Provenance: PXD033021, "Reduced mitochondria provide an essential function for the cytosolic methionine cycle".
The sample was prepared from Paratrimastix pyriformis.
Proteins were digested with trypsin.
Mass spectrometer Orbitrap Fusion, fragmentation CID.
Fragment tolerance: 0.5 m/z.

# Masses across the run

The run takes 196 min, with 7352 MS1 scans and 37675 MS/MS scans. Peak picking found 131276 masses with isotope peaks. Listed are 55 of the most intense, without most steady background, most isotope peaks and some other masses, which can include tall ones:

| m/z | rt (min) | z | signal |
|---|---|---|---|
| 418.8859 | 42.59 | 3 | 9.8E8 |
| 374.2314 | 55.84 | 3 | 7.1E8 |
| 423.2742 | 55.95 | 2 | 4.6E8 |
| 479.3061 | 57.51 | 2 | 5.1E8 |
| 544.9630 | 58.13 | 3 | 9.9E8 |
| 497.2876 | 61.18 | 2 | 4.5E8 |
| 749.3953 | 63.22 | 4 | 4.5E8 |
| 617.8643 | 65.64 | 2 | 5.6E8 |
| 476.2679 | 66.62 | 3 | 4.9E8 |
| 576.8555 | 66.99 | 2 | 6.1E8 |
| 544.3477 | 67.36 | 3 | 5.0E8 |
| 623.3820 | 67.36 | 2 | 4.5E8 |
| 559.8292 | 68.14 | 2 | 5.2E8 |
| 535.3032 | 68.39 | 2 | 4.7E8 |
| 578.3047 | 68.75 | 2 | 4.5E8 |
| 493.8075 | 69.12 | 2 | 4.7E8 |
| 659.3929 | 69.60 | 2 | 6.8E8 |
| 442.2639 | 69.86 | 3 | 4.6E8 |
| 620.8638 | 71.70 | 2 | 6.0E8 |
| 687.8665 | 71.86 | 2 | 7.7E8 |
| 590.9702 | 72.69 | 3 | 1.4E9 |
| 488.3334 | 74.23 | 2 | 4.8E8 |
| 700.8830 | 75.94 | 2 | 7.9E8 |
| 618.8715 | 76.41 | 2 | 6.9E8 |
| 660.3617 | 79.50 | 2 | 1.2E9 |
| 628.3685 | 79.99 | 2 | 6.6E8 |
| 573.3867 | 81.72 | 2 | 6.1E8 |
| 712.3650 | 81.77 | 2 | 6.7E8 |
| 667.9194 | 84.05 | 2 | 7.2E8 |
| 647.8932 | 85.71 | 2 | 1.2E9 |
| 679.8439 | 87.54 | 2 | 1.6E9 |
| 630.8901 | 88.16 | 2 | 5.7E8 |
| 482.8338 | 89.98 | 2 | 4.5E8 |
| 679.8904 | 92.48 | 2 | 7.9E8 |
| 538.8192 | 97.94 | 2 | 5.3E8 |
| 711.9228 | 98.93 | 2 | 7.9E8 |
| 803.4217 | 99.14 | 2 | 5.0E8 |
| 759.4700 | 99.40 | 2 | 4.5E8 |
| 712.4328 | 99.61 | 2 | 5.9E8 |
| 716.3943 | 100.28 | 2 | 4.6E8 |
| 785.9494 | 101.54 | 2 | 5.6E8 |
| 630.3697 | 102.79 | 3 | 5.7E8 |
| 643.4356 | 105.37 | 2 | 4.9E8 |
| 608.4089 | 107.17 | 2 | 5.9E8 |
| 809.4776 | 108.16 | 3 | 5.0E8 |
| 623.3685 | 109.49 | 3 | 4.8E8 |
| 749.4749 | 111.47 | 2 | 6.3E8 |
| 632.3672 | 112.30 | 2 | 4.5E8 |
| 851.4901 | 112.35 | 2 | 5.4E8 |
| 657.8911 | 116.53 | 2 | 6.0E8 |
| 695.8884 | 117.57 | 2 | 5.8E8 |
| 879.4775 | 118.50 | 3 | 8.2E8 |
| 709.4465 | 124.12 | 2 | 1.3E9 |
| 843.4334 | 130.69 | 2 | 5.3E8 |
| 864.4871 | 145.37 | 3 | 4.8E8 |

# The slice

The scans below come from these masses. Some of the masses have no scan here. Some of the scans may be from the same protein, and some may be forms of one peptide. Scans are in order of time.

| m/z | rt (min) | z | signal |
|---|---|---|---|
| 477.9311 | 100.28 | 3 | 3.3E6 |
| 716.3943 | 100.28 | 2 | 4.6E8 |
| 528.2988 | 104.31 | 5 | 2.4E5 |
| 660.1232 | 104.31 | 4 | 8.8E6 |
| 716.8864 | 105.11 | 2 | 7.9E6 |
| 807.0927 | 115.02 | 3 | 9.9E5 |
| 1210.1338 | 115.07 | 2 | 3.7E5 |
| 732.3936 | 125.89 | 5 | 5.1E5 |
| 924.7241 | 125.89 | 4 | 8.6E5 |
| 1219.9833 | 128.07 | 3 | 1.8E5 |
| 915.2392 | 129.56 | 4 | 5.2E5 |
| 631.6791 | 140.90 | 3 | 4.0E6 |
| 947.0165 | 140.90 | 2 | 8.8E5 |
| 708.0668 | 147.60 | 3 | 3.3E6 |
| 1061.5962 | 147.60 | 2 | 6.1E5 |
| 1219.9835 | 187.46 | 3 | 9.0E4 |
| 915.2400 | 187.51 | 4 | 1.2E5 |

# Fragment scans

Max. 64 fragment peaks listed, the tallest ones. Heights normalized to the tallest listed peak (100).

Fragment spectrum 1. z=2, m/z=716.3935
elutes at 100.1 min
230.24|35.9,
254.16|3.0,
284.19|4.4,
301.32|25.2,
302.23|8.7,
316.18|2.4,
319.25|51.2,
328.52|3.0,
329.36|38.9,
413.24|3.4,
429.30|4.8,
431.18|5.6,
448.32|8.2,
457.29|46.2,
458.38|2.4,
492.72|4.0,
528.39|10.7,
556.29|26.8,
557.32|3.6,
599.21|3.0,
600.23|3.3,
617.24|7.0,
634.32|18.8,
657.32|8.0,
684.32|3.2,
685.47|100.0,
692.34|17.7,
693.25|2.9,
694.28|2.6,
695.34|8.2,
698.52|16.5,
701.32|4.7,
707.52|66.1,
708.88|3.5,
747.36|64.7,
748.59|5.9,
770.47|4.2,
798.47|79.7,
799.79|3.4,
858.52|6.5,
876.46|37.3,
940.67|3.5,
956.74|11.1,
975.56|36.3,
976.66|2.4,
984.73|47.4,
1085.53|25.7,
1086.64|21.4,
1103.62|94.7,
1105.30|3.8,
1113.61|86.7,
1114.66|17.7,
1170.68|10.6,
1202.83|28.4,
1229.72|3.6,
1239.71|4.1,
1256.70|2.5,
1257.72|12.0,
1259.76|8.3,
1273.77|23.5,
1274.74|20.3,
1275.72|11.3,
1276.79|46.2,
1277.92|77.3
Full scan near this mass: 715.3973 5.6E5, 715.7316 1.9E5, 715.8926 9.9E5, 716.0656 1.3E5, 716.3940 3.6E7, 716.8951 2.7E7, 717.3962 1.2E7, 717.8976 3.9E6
Fragment assignments: 301.32 a1 | 319.25 y3 | 329.36 b1 | 429.30 a2 | 431.18 y4-NH3 | 448.32 y4 | 457.29 b2 | 458.38 b2 isotope | 528.39 a3 | 556.29 b3 | 557.32 b3 isotope | 617.24 y5-NH3 | 634.32 y5 | 685.47 b4 | 707.52 p-H2O++ | 747.36 y6 | 770.47 a5 | 798.47 b5 | 858.52 y7-H2O | 876.46 y7 | 975.56 y8 | 976.66 y8 isotope | 984.73 b6 | 1085.53 y9-H2O | 1086.64 y9-H2O isotope | 1103.62 y9 | 1113.61 b7 | 1114.66 b7 isotope | 1170.68 b8 | 1229.72 a9 | 1239.71 b9-H2O | 1257.72 b9
Sequences that fit:
* (tmt)-VQVELWEGSR (confidence 99%)
Protein: 60S ribosomal protein L9 (PAPYR_7380, A0ABQ8UD58)

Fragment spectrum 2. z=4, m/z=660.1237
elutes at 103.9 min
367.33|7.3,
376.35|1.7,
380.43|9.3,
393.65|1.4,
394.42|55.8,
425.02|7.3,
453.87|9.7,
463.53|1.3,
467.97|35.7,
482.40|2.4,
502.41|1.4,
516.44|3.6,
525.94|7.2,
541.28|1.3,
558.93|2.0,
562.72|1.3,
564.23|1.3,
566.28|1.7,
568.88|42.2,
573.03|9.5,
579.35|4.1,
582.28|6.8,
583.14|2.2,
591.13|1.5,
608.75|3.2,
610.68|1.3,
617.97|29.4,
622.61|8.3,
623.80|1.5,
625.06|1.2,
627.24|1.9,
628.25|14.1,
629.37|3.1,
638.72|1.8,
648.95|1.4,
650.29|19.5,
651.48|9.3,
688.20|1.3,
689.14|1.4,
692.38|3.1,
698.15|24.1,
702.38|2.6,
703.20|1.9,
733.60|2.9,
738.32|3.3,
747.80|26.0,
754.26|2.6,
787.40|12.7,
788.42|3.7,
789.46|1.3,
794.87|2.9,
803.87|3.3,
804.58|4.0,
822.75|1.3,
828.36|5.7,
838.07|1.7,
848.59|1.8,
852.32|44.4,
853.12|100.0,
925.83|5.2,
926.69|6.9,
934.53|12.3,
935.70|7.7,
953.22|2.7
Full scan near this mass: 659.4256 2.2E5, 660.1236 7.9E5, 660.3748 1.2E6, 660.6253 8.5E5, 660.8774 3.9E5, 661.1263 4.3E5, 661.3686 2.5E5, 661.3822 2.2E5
Fragment assignments: 367.33 y2++ | 394.42 b5++ | 467.97 b6++ | 482.40 y4++ | 516.44 b7++ | 525.94 y5++ | 568.88 y11+++ | 573.03 b8++ | 579.35 b3 | 617.97 y7++ or y12+++ | 622.61 b9++ | 650.29 b4 | 651.48 b4 isotope | 698.15 y8++ | 702.38 b10++ | 733.60 y2 | 747.80 y9++ | 787.40 b5 | 788.42 b5 isotope | 803.87 y10++ | 852.32 y11++ | 934.53 b6 | 935.70 b6 isotope | 953.22 b15++
Sequences that fit:
* (tmt)-SVYAHFPIVC(cam)AISDDK(tmt)K(tmt) (confidence 99%)
Protein: 60S ribosomal protein L9 (PAPYR_7380, A0ABQ8UD58)

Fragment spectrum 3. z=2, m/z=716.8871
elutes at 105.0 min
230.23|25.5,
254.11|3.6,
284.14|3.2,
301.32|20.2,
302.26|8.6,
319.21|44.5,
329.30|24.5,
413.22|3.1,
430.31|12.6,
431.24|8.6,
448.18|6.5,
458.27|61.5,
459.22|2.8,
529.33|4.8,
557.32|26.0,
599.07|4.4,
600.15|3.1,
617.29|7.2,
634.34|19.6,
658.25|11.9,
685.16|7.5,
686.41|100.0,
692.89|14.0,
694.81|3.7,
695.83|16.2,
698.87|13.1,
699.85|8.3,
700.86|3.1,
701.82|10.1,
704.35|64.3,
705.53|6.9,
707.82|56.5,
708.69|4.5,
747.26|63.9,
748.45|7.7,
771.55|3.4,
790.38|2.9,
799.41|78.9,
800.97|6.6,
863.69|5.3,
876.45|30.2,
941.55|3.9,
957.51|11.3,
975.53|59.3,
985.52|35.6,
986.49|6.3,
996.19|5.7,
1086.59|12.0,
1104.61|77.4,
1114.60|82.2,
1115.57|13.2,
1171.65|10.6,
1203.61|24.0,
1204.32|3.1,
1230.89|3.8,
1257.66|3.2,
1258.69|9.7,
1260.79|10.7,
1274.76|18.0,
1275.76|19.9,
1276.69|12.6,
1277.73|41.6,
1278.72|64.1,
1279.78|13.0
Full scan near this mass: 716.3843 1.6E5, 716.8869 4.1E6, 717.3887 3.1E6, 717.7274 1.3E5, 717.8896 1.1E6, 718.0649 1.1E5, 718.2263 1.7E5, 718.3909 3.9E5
Against scan 1, the neutral mass is about 0.99 Da heavier. Shared peaks include that scan's b1, y3, y4, y5, y6, y7 and y8.
Fragment assignments: 301.32 a1 | 319.21 y3 | 329.30 b1 | 430.31 a2 | 448.18 y4 | 458.27 b2 | 459.22 b2 isotope | 529.33 a3 | 557.32 b3 | 617.29 y5-NH3 | 634.34 y5 | 686.41 b4 | 707.82 p-H2O++ | 747.26 y6 | 748.45 y6 isotope | 771.55 a5 | 799.41 b5 | 876.45 y7 | 957.51 y8-H2O | 975.53 y8 | 985.52 b6 | 986.49 b6 isotope | 1086.59 a7 or y9-H2O | 1104.61 y9 | 1114.60 b7 | 1115.57 b7 isotope | 1171.65 b8 | 1258.69 b9
Sequences that fit:
* (tmt)-VQ(deam)VELWEGSR (confidence 99%)
Protein: 60S ribosomal protein L9 (PAPYR_7380, A0ABQ8UD58)

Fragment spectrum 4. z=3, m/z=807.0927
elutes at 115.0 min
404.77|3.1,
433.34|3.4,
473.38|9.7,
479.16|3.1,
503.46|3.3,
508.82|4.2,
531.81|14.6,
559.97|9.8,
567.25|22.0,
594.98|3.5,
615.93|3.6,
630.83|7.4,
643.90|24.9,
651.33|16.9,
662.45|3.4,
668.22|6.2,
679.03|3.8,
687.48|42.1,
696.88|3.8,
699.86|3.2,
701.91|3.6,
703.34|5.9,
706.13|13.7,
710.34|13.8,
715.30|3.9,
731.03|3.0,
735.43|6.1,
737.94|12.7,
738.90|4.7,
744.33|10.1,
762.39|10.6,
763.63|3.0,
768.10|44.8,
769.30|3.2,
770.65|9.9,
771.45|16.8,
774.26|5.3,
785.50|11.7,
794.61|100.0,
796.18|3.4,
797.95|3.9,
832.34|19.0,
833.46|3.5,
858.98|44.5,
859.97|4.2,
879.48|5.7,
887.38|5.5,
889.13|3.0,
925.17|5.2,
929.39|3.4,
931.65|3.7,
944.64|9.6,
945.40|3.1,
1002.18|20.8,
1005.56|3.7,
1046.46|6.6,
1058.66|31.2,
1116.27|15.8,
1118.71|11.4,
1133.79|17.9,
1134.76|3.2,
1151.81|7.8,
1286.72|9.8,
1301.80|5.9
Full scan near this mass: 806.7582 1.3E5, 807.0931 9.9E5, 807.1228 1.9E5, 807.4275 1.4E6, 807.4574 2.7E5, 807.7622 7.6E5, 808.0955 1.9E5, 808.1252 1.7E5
Fragment assignments: 531.81 y5 or a3 | 559.97 b3 | 687.48 b8++ | 737.94 b9++ | 785.50 b10-H2O++ | 794.61 b10++ | 832.34 y8 | 833.46 y8 isotope | 858.98 b11++ | 887.38 b12++ | 944.64 b13++ | 1002.18 b14++ | 1046.46 y10 | 1058.66 b15++ | 1116.27 b16++
Sequences that fit:
* (tmt)-SENVK(tmt)DEITIEGNDIDAV (confidence 99%)
Protein: 60S ribosomal protein L9 (PAPYR_7380, A0ABQ8UD58)

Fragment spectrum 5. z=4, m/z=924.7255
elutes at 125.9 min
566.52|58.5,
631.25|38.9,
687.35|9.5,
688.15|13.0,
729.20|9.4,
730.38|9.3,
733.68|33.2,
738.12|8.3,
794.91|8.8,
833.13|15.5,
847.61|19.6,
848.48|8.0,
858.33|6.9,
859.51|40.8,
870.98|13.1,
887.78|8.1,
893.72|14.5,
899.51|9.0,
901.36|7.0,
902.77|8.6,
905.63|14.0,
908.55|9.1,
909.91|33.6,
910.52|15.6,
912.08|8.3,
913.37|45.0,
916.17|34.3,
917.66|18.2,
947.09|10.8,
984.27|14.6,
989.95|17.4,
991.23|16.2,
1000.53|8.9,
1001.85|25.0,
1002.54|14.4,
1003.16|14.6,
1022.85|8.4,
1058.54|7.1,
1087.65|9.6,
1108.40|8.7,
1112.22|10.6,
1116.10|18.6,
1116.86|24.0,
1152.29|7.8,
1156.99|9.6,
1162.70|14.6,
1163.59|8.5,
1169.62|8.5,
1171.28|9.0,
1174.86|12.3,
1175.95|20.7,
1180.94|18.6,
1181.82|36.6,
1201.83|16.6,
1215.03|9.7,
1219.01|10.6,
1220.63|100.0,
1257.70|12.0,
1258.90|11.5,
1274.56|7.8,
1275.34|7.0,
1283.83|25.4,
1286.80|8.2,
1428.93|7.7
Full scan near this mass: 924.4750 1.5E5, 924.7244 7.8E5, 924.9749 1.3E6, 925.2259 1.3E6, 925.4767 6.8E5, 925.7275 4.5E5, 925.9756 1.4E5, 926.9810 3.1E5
Fragment assignments: nothing assigned
Sequences that fit: unidentified

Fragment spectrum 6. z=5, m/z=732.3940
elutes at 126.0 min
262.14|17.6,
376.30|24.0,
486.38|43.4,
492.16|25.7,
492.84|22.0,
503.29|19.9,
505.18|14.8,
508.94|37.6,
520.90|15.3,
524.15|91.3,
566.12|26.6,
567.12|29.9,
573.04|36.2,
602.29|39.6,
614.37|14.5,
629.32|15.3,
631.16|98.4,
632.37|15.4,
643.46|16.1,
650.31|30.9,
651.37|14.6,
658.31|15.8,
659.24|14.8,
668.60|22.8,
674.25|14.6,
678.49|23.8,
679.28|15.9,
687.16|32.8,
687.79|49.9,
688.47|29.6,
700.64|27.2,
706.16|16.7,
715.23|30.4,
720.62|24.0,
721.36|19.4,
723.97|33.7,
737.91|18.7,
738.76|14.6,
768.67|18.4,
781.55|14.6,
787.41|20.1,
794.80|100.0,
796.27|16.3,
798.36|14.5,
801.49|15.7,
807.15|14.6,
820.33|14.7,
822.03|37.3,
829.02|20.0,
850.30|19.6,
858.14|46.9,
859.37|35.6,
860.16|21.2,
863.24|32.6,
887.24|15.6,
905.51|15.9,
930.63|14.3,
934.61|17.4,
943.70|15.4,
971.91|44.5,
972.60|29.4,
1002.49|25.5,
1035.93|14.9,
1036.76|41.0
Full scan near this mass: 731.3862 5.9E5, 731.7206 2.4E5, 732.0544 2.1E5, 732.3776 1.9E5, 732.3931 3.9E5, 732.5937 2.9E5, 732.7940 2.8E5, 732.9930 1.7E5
Fragment assignments: 262.14 y2 | 503.29 y4 | 508.94 b5++ | 614.37 y5-NH3 | 631.16 y5 or b7++ | 737.91 b9++ | 794.80 b10++ | 971.91 y19++ | 1035.93 y20++
Sequences that fit:
* (tmt)-SENVK(tmt)DEITIEGNDIDAVGLSAAQVQQISR (confidence 99%)
Protein: 60S ribosomal protein L9 (PAPYR_7380, A0ABQ8UD58)

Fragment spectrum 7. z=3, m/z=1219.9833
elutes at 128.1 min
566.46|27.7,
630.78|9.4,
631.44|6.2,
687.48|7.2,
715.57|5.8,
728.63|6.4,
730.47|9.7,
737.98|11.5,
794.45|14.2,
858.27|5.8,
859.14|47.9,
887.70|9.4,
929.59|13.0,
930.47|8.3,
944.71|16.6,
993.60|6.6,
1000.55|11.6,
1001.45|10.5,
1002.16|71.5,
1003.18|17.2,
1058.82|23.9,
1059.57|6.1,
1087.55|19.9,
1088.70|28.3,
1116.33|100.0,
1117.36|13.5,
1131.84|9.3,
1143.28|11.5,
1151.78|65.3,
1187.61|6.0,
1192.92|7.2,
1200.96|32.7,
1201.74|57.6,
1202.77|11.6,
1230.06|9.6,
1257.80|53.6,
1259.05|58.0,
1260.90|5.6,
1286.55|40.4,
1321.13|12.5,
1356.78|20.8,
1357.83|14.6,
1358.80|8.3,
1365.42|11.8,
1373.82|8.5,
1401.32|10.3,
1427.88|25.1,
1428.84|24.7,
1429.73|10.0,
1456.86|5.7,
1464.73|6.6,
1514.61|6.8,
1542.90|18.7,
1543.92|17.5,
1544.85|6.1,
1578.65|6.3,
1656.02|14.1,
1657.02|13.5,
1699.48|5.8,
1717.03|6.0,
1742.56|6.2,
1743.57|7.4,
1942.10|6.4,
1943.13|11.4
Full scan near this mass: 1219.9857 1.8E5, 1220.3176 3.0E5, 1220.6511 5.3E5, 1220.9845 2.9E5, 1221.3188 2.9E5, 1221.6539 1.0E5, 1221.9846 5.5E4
Relative to scan 4, the neutral mass is about 1238.67 Da heavier. The peaks in common include scan 4's b9++, b10++, b11++, b12++, b13++, b14++, b15++ and b16++.
Fragment assignments: 566.46 b6++ | 630.78 b7++ | 631.44 y5 | 687.48 b8++ | 730.47 y6 | 737.98 b9++ | 794.45 b10++ | 859.14 b11++ | 887.70 b12++ | 929.59 y8 | 930.47 y8 isotope | 944.71 b13++ | 1000.55 y9 | 1002.16 b14++ | 1058.82 b15++ | 1087.55 y10 | 1116.33 b16++ | 1131.84 b6 | 1143.28 y22++ | 1151.78 b17++ | 1200.96 b18++ or y11 | 1230.06 b19++ | 1257.80 y12 | 1260.90 b7 | 1286.55 b20++ | 1356.78 y13 or b8-NH3 | 1365.42 b22++ | 1373.82 b8 | 1427.88 y14 | 1428.84 y14 isotope | 1456.86 b9-H2O | 1464.73 b24++ | 1514.61 b25++ | 1542.90 y15 | 1543.92 y15 isotope | 1578.65 b26++ | 1656.02 y16 | 1657.02 y16 isotope | 1717.03 b11 | 1742.56 b29++ | 1942.10 y19
Sequences that fit:
* (tmt)-SENVK(tmt)DEITIEGNDIDAVGLSAAQVQQISR (confidence 99%)
Protein: 60S ribosomal protein L9 (PAPYR_7380, A0ABQ8UD58)

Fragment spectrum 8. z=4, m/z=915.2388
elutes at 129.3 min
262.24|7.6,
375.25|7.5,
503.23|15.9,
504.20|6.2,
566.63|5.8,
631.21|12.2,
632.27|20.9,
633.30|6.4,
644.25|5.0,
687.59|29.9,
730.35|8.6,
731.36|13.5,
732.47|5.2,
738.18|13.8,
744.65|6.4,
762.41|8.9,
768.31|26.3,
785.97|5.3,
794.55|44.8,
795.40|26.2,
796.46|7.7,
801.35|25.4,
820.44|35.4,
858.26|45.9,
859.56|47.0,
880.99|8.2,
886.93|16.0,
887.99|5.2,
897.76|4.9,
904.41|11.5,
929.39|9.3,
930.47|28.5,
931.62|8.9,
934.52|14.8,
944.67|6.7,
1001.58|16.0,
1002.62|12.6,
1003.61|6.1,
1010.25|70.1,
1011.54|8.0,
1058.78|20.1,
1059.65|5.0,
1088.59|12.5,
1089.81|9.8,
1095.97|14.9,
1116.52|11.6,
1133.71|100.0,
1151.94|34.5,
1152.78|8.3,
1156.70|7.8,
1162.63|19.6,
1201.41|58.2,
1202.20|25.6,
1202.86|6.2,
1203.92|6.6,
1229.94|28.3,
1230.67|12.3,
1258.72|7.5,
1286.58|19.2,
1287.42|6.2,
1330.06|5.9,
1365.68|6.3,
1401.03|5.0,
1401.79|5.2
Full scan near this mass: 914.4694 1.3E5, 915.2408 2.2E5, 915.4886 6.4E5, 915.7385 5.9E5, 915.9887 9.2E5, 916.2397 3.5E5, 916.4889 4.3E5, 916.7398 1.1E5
Same neutral mass as scan 7, in a different charge state. Recurring here: scan 7's b15++, b16++, b17++, b19++, b20++, y5, y6 and y8.
Fragment assignments: 262.24 y2 | 375.25 y3 | 503.23 y4 | 504.20 y4 isotope | 566.63 b6++ | 631.21 y5 | 687.59 b8++ | 730.35 y6 | 738.18 b9++ | 794.55 b10++ | 858.26 y7 | 929.39 y8 | 944.67 b13++ | 1058.78 b15++ | 1116.52 b16++ | 1151.94 b17++ | 1201.41 b18++ | 1229.94 b19++ | 1286.58 b20++ | 1330.06 b21++ | 1401.03 b23++
Sequences that fit:
* (tmt)-SENVK(tmt)DEITIEGNDIDAVGLSAAQVQQISR (confidence 99%)
Protein: 60S ribosomal protein L9 (PAPYR_7380, A0ABQ8UD58)

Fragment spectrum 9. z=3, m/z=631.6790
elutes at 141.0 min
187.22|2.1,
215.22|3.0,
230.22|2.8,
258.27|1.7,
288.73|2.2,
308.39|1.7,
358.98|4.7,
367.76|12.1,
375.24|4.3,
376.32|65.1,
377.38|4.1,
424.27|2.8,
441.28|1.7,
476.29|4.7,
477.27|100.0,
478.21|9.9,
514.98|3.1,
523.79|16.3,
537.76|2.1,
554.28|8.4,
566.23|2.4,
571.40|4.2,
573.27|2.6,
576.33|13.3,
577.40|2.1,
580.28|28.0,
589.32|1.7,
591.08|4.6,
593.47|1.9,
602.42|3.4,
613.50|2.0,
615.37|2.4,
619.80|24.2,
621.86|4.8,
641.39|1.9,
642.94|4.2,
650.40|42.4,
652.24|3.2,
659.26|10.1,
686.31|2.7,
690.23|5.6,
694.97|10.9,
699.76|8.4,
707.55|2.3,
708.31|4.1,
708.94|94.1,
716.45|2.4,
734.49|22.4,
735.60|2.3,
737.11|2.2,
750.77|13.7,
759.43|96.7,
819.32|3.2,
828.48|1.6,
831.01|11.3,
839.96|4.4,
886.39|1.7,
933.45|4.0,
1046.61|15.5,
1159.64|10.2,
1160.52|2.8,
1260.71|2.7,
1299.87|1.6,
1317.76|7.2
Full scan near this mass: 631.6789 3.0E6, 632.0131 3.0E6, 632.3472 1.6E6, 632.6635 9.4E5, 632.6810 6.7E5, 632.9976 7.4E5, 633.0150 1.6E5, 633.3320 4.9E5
Fragment assignments: 187.22 a2 | 215.22 b2 | 288.73 y3++ | 367.76 y5++ | 375.24 b3 | 376.32 y1 | 377.38 y1 isotope | 424.27 y6++ | 477.27 y2 | 478.21 y2 isotope | 514.98 b9-H2O++ | 523.79 b9++ | 537.76 y8++ | 571.40 b10-H2O++ | 573.27 b5-H2O | 576.33 y3 | 577.40 y3 isotope | 580.28 b10++ | 591.08 b5 | 602.42 y9++ | 615.37 y4-H2O | 621.86 b11-H2O++ | 642.94 y10-H2O++ | 650.40 b12-H2O++ | 652.24 y10++ | 659.26 b12++ | 690.23 b6 | 699.76 b13-H2O++ | 707.55 y11-H2O++ | 708.94 b13++ | 734.49 y5 | 735.60 y5 isotope | 759.43 b14++ | 819.32 b7 | 831.01 y13-H2O++ | 839.96 y13++ | 933.45 b8 | 1046.61 b9 | 1159.64 b10 | 1160.52 b10 isotope | 1260.71 b11 | 1317.76 b12
Sequences that fit:
* TLC(cam)SEVENLITGVTK(tmt) (confidence 99%)
Protein: 60S ribosomal protein L9 (PAPYR_7380, A0ABQ8UD58)

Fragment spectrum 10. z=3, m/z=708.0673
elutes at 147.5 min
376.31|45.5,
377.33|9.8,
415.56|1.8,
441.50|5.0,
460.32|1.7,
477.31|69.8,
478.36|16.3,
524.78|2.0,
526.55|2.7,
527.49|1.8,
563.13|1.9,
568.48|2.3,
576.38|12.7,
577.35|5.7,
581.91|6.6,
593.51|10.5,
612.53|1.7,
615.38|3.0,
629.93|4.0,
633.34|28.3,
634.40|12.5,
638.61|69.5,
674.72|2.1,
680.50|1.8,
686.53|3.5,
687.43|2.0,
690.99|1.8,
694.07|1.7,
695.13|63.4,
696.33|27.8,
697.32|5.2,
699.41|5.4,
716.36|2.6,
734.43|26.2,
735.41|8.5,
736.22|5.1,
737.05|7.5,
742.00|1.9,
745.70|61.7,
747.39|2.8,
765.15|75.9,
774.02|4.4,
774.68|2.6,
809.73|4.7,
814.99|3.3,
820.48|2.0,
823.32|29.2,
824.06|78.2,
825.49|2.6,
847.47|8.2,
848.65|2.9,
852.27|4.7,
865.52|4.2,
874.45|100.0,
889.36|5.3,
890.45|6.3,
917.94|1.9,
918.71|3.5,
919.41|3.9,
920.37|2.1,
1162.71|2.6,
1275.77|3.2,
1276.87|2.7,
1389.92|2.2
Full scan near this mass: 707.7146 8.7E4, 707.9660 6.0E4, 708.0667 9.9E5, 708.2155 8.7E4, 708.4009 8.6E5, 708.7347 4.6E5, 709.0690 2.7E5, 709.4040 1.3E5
Relative to scan 9, this peptide measures about 229.16 Da heavier. The peaks in common include scan 9's y1, y2, y3 and y5. Moved by the same mass, divided by the ion's charge: that scan's b5 to 820.48, b6 to 919.41, b9 to 1275.77, b9++ to 638.61, b10++ to 695.13.
Fragment assignments: 376.31 y1 | 377.33 y1 isotope | 477.31 y2 | 478.36 y2 isotope | 524.78 b7++ | 576.38 y3 | 577.35 y3 isotope | 581.91 b8++ | 593.51 y9-H2O++ | 615.38 y4-H2O | 633.34 y4 | 634.40 y4 isotope | 638.61 b9++ | 695.13 b10++ | 734.43 y5 | 735.41 y5 isotope | 745.70 b11++ | 765.15 b12-H2O++ | 774.02 b12++ | 820.48 b5 | 823.32 b13++ | 847.47 y6 | 848.65 y6 isotope | 874.45 b14++ | 919.41 b6 | 920.37 b6 isotope | 1275.77 b9 | 1276.87 b9 isotope
Sequences that fit:
* (tmt)-TLC(cam)SEVENLITGVTK(tmt) (confidence 99%)
Protein: 60S ribosomal protein L9 (PAPYR_7380, A0ABQ8UD58)

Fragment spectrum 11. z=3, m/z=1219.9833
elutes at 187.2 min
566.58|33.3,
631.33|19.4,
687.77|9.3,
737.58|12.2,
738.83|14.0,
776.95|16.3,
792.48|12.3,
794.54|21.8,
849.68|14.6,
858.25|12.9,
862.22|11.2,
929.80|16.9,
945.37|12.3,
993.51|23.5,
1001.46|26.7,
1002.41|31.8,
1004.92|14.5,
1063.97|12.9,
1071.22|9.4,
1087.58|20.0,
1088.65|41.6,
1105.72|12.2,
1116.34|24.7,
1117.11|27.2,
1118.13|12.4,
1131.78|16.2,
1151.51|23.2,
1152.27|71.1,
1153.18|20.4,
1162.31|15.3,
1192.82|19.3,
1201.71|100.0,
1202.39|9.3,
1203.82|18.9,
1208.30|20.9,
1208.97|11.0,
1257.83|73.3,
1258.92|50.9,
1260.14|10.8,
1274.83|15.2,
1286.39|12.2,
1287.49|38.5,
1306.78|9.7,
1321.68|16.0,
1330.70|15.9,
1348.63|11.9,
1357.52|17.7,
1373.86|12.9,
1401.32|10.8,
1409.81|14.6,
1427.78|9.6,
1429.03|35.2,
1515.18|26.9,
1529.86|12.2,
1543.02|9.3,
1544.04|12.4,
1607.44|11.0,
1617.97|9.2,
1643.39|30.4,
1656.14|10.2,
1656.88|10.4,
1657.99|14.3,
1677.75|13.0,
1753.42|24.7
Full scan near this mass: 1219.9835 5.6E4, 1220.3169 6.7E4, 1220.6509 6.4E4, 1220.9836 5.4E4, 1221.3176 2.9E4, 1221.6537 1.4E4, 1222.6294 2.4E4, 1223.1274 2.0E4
The same precursor as scan 7, but 59 min later. The peaks in common include scan 7's b14++, b16++, b17++, b20++, y5, y10, y12 and y14.
Fragment assignments: 566.58 b6++ | 631.33 y5 | 794.54 b10++ | 1002.41 b14++ | 1087.58 y10 | 1116.34 b16++ | 1131.78 b6 | 1151.51 b17++ | 1257.83 y12 | 1258.92 y12 isotope | 1286.39 b20++ | 1321.68 y25++ | 1373.86 b8 | 1409.81 y14-H2O | 1427.78 y14
Sequences that fit:
* (tmt)-SENVK(tmt)DEITIEGNDIDAVGLSAAQVQQISR (confidence 90%)
Protein: 60S ribosomal protein L9 (PAPYR_7380, A0ABQ8UD58)

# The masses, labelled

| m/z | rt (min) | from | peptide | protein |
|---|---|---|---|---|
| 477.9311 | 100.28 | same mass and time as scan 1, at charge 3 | (tmt)-VQVELWEGSR | 60S ribosomal protein L9 (A0ABQ8UD58) |
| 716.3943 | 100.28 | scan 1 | (tmt)-VQVELWEGSR | 60S ribosomal protein L9 (A0ABQ8UD58) |
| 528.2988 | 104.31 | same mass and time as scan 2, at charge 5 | (tmt)-SVYAHFPIVC(cam)AISDDK(tmt)K(tmt) | 60S ribosomal protein L9 (A0ABQ8UD58) |
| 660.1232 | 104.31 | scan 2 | (tmt)-SVYAHFPIVC(cam)AISDDK(tmt)K(tmt) | 60S ribosomal protein L9 (A0ABQ8UD58) |
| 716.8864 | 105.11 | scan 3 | (tmt)-VQ(deam)VELWEGSR | 60S ribosomal protein L9 (A0ABQ8UD58) |
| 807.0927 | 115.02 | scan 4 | (tmt)-SENVK(tmt)DEITIEGNDIDAV | 60S ribosomal protein L9 (A0ABQ8UD58) |
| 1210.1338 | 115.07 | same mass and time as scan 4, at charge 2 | (tmt)-SENVK(tmt)DEITIEGNDIDAV | 60S ribosomal protein L9 (A0ABQ8UD58) |
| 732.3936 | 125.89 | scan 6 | (tmt)-SENVK(tmt)DEITIEGNDIDAVGLSAAQVQQISR | 60S ribosomal protein L9 (A0ABQ8UD58) |
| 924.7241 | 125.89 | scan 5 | unknown | - |
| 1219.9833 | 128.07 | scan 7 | (tmt)-SENVK(tmt)DEITIEGNDIDAVGLSAAQVQQISR | 60S ribosomal protein L9 (A0ABQ8UD58) |
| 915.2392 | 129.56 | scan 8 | (tmt)-SENVK(tmt)DEITIEGNDIDAVGLSAAQVQQISR | 60S ribosomal protein L9 (A0ABQ8UD58) |
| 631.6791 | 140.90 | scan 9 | TLC(cam)SEVENLITGVTK(tmt) | 60S ribosomal protein L9 (A0ABQ8UD58) |
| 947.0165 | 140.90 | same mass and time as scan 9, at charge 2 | TLC(cam)SEVENLITGVTK(tmt) | 60S ribosomal protein L9 (A0ABQ8UD58) |
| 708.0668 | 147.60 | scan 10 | (tmt)-TLC(cam)SEVENLITGVTK(tmt) | 60S ribosomal protein L9 (A0ABQ8UD58) |
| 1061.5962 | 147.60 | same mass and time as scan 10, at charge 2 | (tmt)-TLC(cam)SEVENLITGVTK(tmt) | 60S ribosomal protein L9 (A0ABQ8UD58) |
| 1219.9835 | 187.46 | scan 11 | (tmt)-SENVK(tmt)DEITIEGNDIDAVGLSAAQVQQISR | 60S ribosomal protein L9 (A0ABQ8UD58) |
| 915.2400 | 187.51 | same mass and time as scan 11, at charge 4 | (tmt)-SENVK(tmt)DEITIEGNDIDAVGLSAAQVQQISR | 60S ribosomal protein L9 (A0ABQ8UD58) |

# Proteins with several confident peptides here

- Scans 1, 2, 3, 4, 6, 7, 8, 9, 10 and 11: 5 peptides of 60S ribosomal protein L9 (PAPYR_7380, A0ABQ8UD58). These scans cover residues 52-61, 69-83, 91-107 and 134-163 of its 187 residues.